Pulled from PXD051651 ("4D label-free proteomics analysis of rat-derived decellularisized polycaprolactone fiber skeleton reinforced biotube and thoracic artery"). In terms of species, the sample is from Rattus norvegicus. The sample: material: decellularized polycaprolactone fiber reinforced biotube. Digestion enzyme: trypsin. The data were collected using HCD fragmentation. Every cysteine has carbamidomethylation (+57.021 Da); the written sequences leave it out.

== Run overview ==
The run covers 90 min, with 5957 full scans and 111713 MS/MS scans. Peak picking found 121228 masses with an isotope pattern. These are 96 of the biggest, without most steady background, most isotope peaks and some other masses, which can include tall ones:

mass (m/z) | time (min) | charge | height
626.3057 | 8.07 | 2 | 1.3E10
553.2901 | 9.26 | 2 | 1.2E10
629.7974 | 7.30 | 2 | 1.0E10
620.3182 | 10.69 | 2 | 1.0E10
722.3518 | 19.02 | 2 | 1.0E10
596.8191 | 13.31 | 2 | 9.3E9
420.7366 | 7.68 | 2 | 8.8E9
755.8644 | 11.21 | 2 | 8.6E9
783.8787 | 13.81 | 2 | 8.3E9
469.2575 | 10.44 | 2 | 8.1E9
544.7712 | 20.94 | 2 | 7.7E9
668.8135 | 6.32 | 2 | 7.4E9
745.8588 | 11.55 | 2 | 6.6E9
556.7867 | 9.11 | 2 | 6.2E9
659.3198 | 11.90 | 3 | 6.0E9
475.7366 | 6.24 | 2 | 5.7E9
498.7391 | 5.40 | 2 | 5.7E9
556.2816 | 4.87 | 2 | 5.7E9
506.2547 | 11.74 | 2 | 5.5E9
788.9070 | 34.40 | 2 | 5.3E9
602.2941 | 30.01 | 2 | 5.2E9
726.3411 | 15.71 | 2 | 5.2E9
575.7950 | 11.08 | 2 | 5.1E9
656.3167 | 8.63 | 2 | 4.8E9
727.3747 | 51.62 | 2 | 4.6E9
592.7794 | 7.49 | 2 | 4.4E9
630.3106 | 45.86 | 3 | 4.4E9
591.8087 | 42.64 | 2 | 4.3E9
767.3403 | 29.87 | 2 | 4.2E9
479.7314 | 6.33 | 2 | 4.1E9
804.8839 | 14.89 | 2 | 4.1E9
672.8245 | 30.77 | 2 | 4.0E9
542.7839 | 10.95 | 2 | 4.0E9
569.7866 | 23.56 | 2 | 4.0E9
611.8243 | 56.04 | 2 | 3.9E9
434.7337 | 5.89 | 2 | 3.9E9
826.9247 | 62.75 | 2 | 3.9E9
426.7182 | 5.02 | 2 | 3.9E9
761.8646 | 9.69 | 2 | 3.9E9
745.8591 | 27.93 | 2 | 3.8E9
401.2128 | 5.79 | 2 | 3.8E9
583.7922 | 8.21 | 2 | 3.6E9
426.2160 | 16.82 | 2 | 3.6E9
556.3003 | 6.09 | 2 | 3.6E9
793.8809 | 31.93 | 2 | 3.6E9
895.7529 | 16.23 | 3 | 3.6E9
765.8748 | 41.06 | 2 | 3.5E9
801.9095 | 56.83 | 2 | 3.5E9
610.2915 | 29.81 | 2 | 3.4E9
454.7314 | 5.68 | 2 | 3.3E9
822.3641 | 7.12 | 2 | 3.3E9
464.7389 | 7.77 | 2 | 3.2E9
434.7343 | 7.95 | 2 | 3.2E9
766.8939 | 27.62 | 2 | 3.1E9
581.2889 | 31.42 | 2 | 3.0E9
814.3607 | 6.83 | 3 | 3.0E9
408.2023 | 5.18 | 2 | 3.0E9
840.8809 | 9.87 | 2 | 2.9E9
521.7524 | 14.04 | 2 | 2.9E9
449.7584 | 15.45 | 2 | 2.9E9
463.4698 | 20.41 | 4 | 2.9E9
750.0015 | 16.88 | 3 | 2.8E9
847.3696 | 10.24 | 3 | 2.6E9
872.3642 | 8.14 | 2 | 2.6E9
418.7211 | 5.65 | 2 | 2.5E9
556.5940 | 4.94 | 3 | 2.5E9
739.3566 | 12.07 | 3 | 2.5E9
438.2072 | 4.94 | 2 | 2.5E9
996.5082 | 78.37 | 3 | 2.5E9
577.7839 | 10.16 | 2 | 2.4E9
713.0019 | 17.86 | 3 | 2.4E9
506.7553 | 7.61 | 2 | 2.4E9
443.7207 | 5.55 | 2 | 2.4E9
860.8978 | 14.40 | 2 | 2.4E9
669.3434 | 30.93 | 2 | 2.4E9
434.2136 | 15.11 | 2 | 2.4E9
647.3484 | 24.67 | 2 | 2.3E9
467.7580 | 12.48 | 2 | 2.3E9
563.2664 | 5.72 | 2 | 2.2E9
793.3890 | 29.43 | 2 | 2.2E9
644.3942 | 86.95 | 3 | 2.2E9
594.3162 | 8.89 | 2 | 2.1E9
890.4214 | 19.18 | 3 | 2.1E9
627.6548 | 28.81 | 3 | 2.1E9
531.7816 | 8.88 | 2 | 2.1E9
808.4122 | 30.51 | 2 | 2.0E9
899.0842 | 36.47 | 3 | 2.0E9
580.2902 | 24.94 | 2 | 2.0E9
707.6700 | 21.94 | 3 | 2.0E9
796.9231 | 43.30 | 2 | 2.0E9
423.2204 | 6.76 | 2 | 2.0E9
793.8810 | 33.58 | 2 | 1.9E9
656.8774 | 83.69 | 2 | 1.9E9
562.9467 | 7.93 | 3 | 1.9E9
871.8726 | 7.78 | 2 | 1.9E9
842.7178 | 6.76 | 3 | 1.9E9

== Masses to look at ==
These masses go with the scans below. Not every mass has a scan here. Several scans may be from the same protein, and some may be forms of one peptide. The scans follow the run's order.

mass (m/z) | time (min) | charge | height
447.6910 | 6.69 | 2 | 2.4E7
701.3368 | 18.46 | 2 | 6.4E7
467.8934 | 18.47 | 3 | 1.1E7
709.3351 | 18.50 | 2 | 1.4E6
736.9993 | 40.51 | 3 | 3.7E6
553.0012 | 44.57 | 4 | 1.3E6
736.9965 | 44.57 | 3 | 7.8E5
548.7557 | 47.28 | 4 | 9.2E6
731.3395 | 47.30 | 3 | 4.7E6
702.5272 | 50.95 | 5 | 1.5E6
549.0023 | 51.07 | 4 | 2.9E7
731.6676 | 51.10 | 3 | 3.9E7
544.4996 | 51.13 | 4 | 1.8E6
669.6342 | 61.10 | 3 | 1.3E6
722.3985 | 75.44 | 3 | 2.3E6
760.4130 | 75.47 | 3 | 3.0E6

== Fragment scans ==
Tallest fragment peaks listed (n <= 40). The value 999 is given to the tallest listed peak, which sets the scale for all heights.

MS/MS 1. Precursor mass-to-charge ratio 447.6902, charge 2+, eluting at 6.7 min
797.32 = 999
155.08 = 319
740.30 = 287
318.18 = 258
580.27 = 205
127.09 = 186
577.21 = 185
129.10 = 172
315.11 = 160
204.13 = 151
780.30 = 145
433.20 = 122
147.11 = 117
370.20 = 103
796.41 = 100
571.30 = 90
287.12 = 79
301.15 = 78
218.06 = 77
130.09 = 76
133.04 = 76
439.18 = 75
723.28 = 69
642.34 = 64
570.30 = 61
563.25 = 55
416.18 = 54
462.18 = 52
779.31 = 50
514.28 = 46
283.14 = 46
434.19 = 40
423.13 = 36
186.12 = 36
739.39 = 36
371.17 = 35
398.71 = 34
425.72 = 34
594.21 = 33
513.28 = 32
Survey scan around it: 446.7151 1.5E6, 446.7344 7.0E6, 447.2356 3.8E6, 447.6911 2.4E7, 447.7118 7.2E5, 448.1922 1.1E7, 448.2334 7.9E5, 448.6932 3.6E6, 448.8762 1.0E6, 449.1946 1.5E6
Peptide call: PGCFDNGK
Match probability: 99%
Next best: none found
Protein: Fibronectin (Fn1, P04937)
Matched peaks: 147.11 y1 +K; 204.13 y2 +G; 318.18 y3 +N; 433.20 y4 +D; 580.27 y5 +F; 740.30 y6 +C; 797.32 y7 +G; 155.08 b2 +PG; 315.11 b3 +C; 462.18 b4 +F; 577.21 b5 +D; 129.10 y1-H2O; 130.09 y1-NH3; 186.12 y2-H2O; 301.15 y3-NH3; 416.18 y4-NH3; 563.25 y5-NH3; 723.28 y6-NH3; 779.31 y7-H2O; 780.30 y7-NH3; 127.09 a2; 287.12 a3; 439.18 precursor-NH3++; 218.06 int(GC); 423.13 int(CFD); 133.04 imm(C(cam))

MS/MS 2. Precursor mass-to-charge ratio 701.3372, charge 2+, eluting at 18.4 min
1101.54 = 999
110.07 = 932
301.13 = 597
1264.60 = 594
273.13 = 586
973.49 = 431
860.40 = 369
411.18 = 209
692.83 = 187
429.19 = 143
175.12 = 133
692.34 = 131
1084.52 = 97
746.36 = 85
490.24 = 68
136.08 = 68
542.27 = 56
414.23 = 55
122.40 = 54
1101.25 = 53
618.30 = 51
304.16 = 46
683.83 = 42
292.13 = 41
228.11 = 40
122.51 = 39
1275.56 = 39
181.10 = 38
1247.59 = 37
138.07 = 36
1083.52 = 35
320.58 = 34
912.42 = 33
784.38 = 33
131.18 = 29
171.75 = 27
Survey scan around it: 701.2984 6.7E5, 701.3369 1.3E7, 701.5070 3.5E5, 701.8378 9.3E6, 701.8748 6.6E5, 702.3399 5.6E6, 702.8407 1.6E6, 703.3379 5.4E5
Peptide call: HYQINQQWER
Match probability: 99%
Next best: none found
Protein: Fibronectin (Fn1, P04937)
Matched peaks: 175.12 y1 +R; 304.16 y2 +E; 490.24 y3 +W; 618.30 y4 +Q; 746.36 y5 +Q; 860.40 y6 +N; 973.49 y7 +I; 1101.54 y8 +Q; 1264.60 y9 +Y; 301.13 b2 +HY; 429.19 b3 +Q; 542.27 b4 +I; 1084.52 y8-NH3; 1247.59 y9-NH3; 411.18 b3-H2O; 273.13 a2; 692.34 precursor-H2O++; 692.83 precursor-NH3++; 292.13 int(YQ); 110.07 imm(H); 136.08 imm(Y)

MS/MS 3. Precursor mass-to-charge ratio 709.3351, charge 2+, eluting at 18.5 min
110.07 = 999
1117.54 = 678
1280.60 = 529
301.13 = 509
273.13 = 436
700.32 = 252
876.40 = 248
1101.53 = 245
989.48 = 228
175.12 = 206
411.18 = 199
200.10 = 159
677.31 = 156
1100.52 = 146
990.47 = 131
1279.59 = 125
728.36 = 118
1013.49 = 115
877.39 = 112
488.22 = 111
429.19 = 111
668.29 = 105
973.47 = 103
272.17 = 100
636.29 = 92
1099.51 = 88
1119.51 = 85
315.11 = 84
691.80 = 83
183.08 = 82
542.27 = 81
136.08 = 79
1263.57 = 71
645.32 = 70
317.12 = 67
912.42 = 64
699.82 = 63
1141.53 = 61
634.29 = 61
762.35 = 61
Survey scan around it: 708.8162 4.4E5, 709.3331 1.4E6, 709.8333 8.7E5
Compared with scan 2, the neutral mass is about 16.00 Da heavier. The peaks in common include that scan's b2, b3, b4 and y1. Shifted by that mass: scan 2's y4 to 634.29, y5 to 762.35, y6 to 876.40, y7 to 989.48, y8 to 1117.54.
Peptide call: HYQINQQW[Oxidation]ER
Match probability: 75%
Next best: none found
Protein: Fibronectin (Fn1, P04937), if the peptide is right
Matched peaks: 175.12 y1 +R; 634.29 y4 +QW[Oxidation]E; 762.35 y5 +Q; 876.40 y6 +N; 989.48 y7 +I; 1117.54 y8 +Q; 1280.60 y9 +Y; 301.13 b2 +HY; 429.19 b3 +Q; 542.27 b4 +I; 912.42 b7 +NQQ; 488.22 y3-H2O; 1099.51 y8-H2O; 1100.52 y8-NH3; 1263.57 y9-NH3; 411.18 b3-H2O; 273.13 a2; 700.32 precursor-H2O++; 110.07 imm(H); 136.08 imm(Y)

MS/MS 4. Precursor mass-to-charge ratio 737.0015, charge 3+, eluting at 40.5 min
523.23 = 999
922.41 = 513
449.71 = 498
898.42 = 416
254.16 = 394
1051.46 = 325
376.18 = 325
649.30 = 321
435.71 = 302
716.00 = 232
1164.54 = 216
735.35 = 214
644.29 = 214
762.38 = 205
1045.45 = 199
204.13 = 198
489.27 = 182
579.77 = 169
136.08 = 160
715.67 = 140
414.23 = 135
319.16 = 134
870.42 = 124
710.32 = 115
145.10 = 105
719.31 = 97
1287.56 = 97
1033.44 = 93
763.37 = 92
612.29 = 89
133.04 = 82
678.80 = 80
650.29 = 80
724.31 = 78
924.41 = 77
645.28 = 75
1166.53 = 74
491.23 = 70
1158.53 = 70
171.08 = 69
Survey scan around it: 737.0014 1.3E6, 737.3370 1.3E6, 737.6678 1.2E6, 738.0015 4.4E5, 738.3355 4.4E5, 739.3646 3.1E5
Peptide call: RPHETGGYM[Oxidation]LECLCLGN[Deamidated]GK
Match probability: 98%
Next best: none found
Protein: Fibronectin (Fn1, P04937)
Matched peaks: 204.13 y2 +GK; 319.16 y3 +N[Deamidated]; 376.18 y4 +G; 489.27 y5 +L; 649.30 y6 +C; 762.38 y7 +L; 922.41 y8 +C; 1051.46 y9 +E; 1164.54 y10 +L; 254.16 b2 +RP; 735.35 b7; 898.42 b8 +Y; 449.71 b8++; 1045.45 b9 +M[Oxidation]; 523.23 b9++; 1158.53 b10 +L; 579.77 b10++; 1287.56 b11 +E; 644.29 b11++; 724.31 b12++ +C; 1033.44 y9-H2O; 870.42 a8; 133.04 imm(C(cam)); 136.08 imm(Y)

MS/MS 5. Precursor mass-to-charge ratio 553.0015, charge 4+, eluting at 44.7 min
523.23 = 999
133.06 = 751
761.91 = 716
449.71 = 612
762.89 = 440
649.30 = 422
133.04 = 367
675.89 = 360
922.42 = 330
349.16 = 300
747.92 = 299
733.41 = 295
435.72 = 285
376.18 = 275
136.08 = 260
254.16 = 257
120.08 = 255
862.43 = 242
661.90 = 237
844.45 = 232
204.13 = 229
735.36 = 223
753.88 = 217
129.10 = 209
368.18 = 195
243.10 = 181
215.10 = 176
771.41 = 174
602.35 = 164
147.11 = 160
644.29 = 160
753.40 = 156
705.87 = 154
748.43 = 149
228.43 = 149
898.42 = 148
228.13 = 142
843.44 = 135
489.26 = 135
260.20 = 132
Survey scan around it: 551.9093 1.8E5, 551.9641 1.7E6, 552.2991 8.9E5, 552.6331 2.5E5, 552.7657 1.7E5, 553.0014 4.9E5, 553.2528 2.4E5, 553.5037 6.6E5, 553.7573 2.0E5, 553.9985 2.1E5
The same neutral mass as scan 4, in a different charge state, but 4 min later. Recurring here: scan 4's b8++, b9++, b11++, y2, y4, y5, y6 and y8.
Peptide call: RPHETGGYM[Oxidation]LECLCLGN[Deamidated]GK
Match probability: 95%
Next best: none found
Protein: Fibronectin (Fn1, P04937)
Matched peaks: 147.11 y1 +K; 204.13 y2 +G; 376.18 y4 +GN[Deamidated]; 489.26 y5 +L; 649.30 y6 +C; 922.42 y8 +CL; 254.16 b2 +RP; 735.36 b7; 368.18 b7++; 898.42 b8 +Y; 449.71 b8++; 523.23 b9++ +M[Oxidation]; 349.16 b9+++; 644.29 b11++ +LE; 129.10 y1-H2O; 133.04 imm(C(cam)); 136.08 imm(Y)

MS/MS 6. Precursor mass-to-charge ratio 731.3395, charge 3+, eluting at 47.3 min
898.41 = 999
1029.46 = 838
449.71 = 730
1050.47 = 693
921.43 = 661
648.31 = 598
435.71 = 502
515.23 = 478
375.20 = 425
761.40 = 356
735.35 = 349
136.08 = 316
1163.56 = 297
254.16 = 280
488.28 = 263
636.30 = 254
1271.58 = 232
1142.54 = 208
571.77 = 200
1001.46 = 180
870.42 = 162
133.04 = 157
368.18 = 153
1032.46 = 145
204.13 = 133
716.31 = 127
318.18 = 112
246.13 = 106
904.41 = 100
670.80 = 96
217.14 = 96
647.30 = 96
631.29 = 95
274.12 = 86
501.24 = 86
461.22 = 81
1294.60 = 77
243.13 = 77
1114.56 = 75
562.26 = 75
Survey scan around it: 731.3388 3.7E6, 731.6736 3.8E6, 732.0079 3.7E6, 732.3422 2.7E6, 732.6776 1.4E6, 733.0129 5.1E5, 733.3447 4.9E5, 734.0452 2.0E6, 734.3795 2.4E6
Relative to scan 5, this peptide measures about 16.98 Da lighter. The peaks in common include that scan's b2, b7, b7++, b8, b8++ and y2.
Peptide call: RPHETGGYMLECLCLGNGK
Match probability: 99%
Next best: none found
Protein: Fibronectin (Fn1, P04937)
Matched peaks: 204.13 y2 +GK; 318.18 y3 +N; 375.20 y4 +G; 488.28 y5 +L; 648.31 y6 +C; 761.40 y7 +L; 921.43 y8 +C; 461.22 y8++; 1050.47 y9 +E; 1163.56 y10 +L; 1294.60 y11 +M; 254.16 b2 +RP; 735.35 b7; 368.18 b7++; 898.41 b8 +Y; 449.71 b8++; 1029.46 b9 +M; 515.23 b9++; 1142.54 b10 +L; 571.77 b10++; 1271.58 b11 +E; 636.30 b11++; 716.31 b12++ +C; 631.29 y6-NH3; 904.41 y8-NH3; 1032.46 y9-H2O; 870.42 a8; 1001.46 a9; 243.13 int(LE); 246.13 int(CL-CO); 274.12 int(CL); 133.04 imm(C(cam)); 136.08 imm(Y)

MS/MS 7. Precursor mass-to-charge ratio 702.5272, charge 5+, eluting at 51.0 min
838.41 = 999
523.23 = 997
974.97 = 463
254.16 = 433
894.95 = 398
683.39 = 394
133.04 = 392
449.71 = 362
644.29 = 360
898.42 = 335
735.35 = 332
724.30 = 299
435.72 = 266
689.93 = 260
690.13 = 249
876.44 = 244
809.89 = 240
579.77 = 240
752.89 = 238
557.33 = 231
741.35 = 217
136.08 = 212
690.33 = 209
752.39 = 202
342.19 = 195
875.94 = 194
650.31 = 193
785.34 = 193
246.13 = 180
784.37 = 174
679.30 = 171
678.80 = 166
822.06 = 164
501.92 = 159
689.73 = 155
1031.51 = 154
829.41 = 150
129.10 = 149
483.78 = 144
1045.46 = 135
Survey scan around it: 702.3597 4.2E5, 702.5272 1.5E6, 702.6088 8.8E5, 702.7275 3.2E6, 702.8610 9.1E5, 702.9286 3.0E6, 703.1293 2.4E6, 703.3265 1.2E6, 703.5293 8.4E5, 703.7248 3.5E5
Compared with scan 4, this peptide measures about 1299.62 Da heavier. The peaks in common include that scan's b7, b8, b8++, b9, b9++, b10++, b11++ and b12++.
Peptide call: RPHETGGYM[Oxidation]LECLCLGN[Deamidated]GKGEWTCKPIAEK
Match probability: 75%
Next best: none found
Protein: Fibronectin (Fn1, P04937), if the peptide is right
Matched peaks: 557.33 y5; 752.39 y13++; 501.92 y13+++; 809.89 y14++ +N[Deamidated]; 838.41 y15++ +G; 894.95 y16++ +L; 974.97 y17++ +C; 650.31 y17+++; 1031.51 y18++ +L; 741.35 y19+++ +C; 784.37 y20+++ +E; 822.06 y21+++ +L; 254.16 b2 +RP; 735.35 b7; 898.42 b8 +Y; 449.71 b8++; 1045.46 b9 +M[Oxidation]; 523.23 b9++; 579.77 b10++ +L; 644.29 b11++ +E; 724.30 b12++ +C; 129.10 y1-H2O; 829.41 y15-H2O++; 689.73 precursor-CH4SO^5; 133.04 imm(C(cam)); 136.08 imm(Y); 689.93 precursor-CH4SO^5 iso1; 690.13 precursor-CH4SO^5 iso2; 690.33 precursor-CH4SO^5 iso3; 752.89 y13++ iso1

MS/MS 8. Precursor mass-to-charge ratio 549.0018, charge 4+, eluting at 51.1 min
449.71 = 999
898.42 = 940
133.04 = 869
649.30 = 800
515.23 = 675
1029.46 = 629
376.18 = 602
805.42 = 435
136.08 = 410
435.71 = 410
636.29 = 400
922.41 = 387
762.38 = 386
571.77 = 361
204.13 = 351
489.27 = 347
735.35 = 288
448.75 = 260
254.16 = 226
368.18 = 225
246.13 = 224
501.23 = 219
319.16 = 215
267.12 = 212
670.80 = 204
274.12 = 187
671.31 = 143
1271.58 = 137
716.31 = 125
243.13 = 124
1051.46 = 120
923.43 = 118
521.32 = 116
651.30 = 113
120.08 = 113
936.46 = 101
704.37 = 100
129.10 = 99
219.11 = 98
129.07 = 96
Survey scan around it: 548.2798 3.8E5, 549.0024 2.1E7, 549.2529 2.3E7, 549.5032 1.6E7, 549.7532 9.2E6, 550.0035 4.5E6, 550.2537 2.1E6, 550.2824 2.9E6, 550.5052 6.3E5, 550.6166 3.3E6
Relative to scan 6, this peptide measures about 0.98 Da heavier. The peaks in common include scan 6's b8++, b9, b9++, b10++, b11, b11++, b12++ and y2. Shifted by that mass: scan 6's y3 to 319.16, y4 to 376.18, y5 to 489.27, y6 to 649.30, y7 to 762.38.
Peptide call: RPHETGGYMLECLCLGN[Deamidated]GK
Match probability: 99%
Next best: none found
Protein: Fibronectin (Fn1, P04937)
Matched peaks: 204.13 y2 +GK; 319.16 y3 +N[Deamidated]; 376.18 y4 +G; 489.27 y5 +L; 649.30 y6 +C; 762.38 y7 +L; 922.41 y8 +C; 254.16 b2 +RP; 735.35 b7; 368.18 b7++; 898.42 b8 +Y; 449.71 b8++; 1029.46 b9 +M; 515.23 b9++; 571.77 b10++ +L; 1271.58 b11 +E; 636.29 b11++; 716.31 b12++ +C; 129.10 y1-H2O; 243.13 int(LE); 246.13 int(CL-CO); 274.12 int(CL); 133.04 imm(C(cam)); 136.08 imm(Y)

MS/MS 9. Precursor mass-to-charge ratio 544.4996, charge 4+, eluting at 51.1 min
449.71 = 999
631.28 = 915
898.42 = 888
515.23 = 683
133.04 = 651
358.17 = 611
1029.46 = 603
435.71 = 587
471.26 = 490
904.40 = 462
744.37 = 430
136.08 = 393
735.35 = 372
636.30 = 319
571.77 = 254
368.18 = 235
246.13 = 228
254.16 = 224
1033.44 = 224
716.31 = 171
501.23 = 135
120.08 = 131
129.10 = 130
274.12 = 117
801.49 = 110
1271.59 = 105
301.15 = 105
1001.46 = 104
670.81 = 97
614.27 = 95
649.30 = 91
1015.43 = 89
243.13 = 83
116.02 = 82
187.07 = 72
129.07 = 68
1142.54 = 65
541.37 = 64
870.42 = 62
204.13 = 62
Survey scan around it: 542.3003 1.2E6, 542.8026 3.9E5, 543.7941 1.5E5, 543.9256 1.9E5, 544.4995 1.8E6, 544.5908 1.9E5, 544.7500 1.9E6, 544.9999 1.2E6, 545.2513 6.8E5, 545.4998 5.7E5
Compared with scan 6, this peptide measures about 17.03 Da lighter. Shared peaks include scan 6's b9, b9++, b10, b10++, b11, b11++, b12++ and y2. Moved by the same mass: that scan's y3 to 301.15, y4 to 358.17, y5 to 471.26, y6 to 631.28, y7 to 744.37.
Peptide call: RPHETGGYMLECLCLGN[Ammonia-loss]GK
Match probability: 75%
Next best: none found
Protein: Fibronectin (Fn1, P04937), if the peptide is right
Matched peaks: 204.13 y2 +GK; 301.15 y3 +N[Ammonia-loss]; 358.17 y4 +G; 471.26 y5 +L; 631.28 y6 +C; 744.37 y7 +L; 904.40 y8 +C; 1033.44 y9 +E; 254.16 b2 +RP; 735.35 b7; 368.18 b7++; 898.42 b8 +Y; 449.71 b8++; 1029.46 b9 +M; 515.23 b9++; 1142.54 b10 +L; 571.77 b10++; 1271.59 b11 +E; 636.30 b11++; 716.31 b12++ +C; 129.10 y1-H2O; 1015.43 y9-H2O; 870.42 a8; 1001.46 a9; 243.13 int(LE); 246.13 int(CL-CO); 274.12 int(CL); 133.04 imm(C(cam)); 136.08 imm(Y)

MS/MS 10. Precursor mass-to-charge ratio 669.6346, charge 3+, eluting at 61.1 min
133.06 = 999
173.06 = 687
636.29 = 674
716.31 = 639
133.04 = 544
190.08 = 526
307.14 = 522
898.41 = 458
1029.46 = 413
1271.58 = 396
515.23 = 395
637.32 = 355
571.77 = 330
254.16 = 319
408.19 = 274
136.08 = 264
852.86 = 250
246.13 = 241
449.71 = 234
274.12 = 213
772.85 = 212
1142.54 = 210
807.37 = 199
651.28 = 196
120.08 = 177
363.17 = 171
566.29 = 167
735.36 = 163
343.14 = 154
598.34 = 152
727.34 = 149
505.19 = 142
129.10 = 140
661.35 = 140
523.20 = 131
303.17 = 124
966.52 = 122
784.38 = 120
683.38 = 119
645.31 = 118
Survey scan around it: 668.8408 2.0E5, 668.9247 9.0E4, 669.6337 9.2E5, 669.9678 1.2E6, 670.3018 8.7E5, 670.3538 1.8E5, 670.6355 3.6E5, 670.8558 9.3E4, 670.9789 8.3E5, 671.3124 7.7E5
Against scan 6, the neutral mass is about 185.11 Da lighter. Shared peaks include scan 6's b8++, b9, b9++, b10, b10++, b11, b11++ and b12++. Shifted by that mass: scan 6's y3 to 133.06 (y1 here), y4 to 190.08 (y2 here), y5 to 303.17 (y3 here).
Peptide call: RPHETGGYMLECLCLGN
Match probability: 99%
Next best: none found
Protein: Fibronectin (Fn1, P04937)
Matched peaks: 133.06 y1 +N; 190.08 y2 +G; 303.17 y3 +L; 254.16 b2 +RP; 735.36 b7; 898.41 b8 +Y; 449.71 b8++; 1029.46 b9 +M; 515.23 b9++; 1142.54 b10 +L; 571.77 b10++; 1271.58 b11 +E; 636.29 b11++; 716.31 b12++ +C; 772.85 b13++ +L; 852.86 b14++ +C; 173.06 y2-NH3; 246.13 int(CL-CO); 274.12 int(CL); 133.04 imm(C(cam)); 136.08 imm(Y)

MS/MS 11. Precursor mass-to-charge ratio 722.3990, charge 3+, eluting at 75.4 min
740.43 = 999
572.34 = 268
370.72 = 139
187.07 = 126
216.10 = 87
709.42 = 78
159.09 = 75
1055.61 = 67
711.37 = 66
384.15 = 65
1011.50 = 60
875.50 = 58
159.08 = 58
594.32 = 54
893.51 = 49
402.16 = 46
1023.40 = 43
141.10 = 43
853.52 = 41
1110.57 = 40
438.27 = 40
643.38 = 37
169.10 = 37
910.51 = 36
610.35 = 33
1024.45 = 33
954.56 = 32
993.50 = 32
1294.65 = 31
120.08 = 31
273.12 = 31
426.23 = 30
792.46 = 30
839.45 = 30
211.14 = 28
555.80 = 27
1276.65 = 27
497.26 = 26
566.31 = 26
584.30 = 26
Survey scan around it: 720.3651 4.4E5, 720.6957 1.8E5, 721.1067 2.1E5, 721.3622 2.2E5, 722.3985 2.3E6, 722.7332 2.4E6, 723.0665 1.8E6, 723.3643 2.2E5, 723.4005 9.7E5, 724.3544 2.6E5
Peptide call: GESQPLVQTAVTTIPAPTNLK
Match probability: 99%
Next best: none found
Protein: a variant or close relative of Fibronectin (Fn1, P04937)
Matched peaks: 572.34 y5; 643.38 y6 +A; 740.43 y7 +P; 370.72 y7++; 954.56 y9 +TI; 1055.61 y10 +T; 187.07 b2 +GE; 402.16 b4 +SQ; 711.37 b7 +PLV; 1011.50 b10 +QTA; 1110.57 b11 +V; 384.15 b4-H2O; 993.50 b10-H2O; 1294.65 b13-H2O; 159.08 a2; 141.10 int(PA-CO); 169.10 int(PA); 211.14 int(PL); 216.10 int(SQ); 426.23 int(SQPL); 438.27 int(QPLV); 594.32 int(PAPTNL); 610.35 int(PLVQTA)

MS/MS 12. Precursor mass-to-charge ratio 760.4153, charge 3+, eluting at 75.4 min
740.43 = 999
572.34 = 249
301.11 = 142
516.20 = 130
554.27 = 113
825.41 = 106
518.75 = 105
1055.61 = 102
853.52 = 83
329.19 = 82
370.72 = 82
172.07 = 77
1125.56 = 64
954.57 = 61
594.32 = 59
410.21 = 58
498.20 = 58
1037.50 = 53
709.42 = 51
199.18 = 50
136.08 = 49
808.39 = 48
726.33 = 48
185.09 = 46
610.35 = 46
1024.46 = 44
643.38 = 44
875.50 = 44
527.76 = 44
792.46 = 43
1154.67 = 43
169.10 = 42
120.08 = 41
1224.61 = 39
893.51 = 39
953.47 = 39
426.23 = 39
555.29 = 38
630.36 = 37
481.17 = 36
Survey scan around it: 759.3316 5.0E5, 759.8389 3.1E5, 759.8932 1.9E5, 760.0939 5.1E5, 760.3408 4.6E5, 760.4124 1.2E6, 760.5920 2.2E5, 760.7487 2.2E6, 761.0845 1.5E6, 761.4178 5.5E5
Compared with scan 11, this peptide measures about 114.05 Da heavier. Recurring here: that scan's y5, y6, y7, y7++, y9 and y10. Shifted by that mass: scan 11's b2 to 301.11 (b3 here), b4 to 516.20 (b5 here), b7 to 825.41 (b8 here), b10 to 1125.56 (b11 here), b11 to 1224.61 (b12 here).
Peptide call: NGESQPLVQTAVTTIPAPTNLK
Match probability: 99%
Next best: none found
Protein: a variant or close relative of Fibronectin (Fn1, P04937)
Matched peaks: 572.34 y5; 643.38 y6 +A; 740.43 y7 +P; 370.72 y7++; 853.52 y8 +I; 954.57 y9 +T; 1055.61 y10 +T; 1154.67 y11 +V; 172.07 b2 +NG; 301.11 b3 +E; 516.20 b5 +SQ; 726.33 b7 +PL; 825.41 b8 +V; 953.47 b9 +Q; 1125.56 b11 +TA; 1224.61 b12 +V; 498.20 b5-H2O; 808.39 b8-NH3; 1037.50 b10-NH3; 169.10 int(PA); 426.23 int(SQPL); 594.32 int(PAPTNL); 610.35 int(PLVQTA)

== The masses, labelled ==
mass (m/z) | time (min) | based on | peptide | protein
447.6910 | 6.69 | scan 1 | PGCFDNGK | Fn1
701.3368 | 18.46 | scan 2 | HYQINQQWER | Fn1
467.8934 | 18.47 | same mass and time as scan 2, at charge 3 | HYQINQQWER | Fn1
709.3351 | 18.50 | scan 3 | HYQINQQW[Oxidation]ER (uncertain) | Fn1, if the peptide is right
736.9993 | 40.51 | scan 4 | RPHETGGYM[Oxidation]LECLCLGN[Deamidated]GK | Fn1
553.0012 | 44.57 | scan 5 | RPHETGGYM[Oxidation]LECLCLGN[Deamidated]GK | Fn1
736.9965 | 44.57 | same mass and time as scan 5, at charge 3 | RPHETGGYM[Oxidation]LECLCLGN[Deamidated]GK | Fn1
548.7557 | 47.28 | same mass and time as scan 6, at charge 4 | RPHETGGYMLECLCLGNGK | Fn1
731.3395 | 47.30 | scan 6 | RPHETGGYMLECLCLGNGK | Fn1
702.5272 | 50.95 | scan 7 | RPHETGGYM[Oxidation]LECLCLGN[Deamidated]GKGEWTCKPIAEK (uncertain) | Fn1, if the peptide is right
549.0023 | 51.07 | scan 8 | RPHETGGYMLECLCLGN[Deamidated]GK | Fn1
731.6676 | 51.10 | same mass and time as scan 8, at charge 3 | RPHETGGYMLECLCLGN[Deamidated]GK | Fn1
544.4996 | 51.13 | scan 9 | RPHETGGYMLECLCLGN[Ammonia-loss]GK (uncertain) | Fn1, if the peptide is right
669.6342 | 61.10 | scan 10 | RPHETGGYMLECLCLGN | Fn1
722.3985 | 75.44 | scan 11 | GESQPLVQTAVTTIPAPTNLK | a variant or close relative of Fn1
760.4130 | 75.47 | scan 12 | NGESQPLVQTAVTTIPAPTNLK | a variant or close relative of Fn1

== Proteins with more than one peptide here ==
- Scans 1, 2, 4, 5, 6, 8, 10, 11 and 12: 6 peptides of Fibronectin (Fn1, P04937) or of its close relatives. Scans 3, 7 and 9 may belong here too.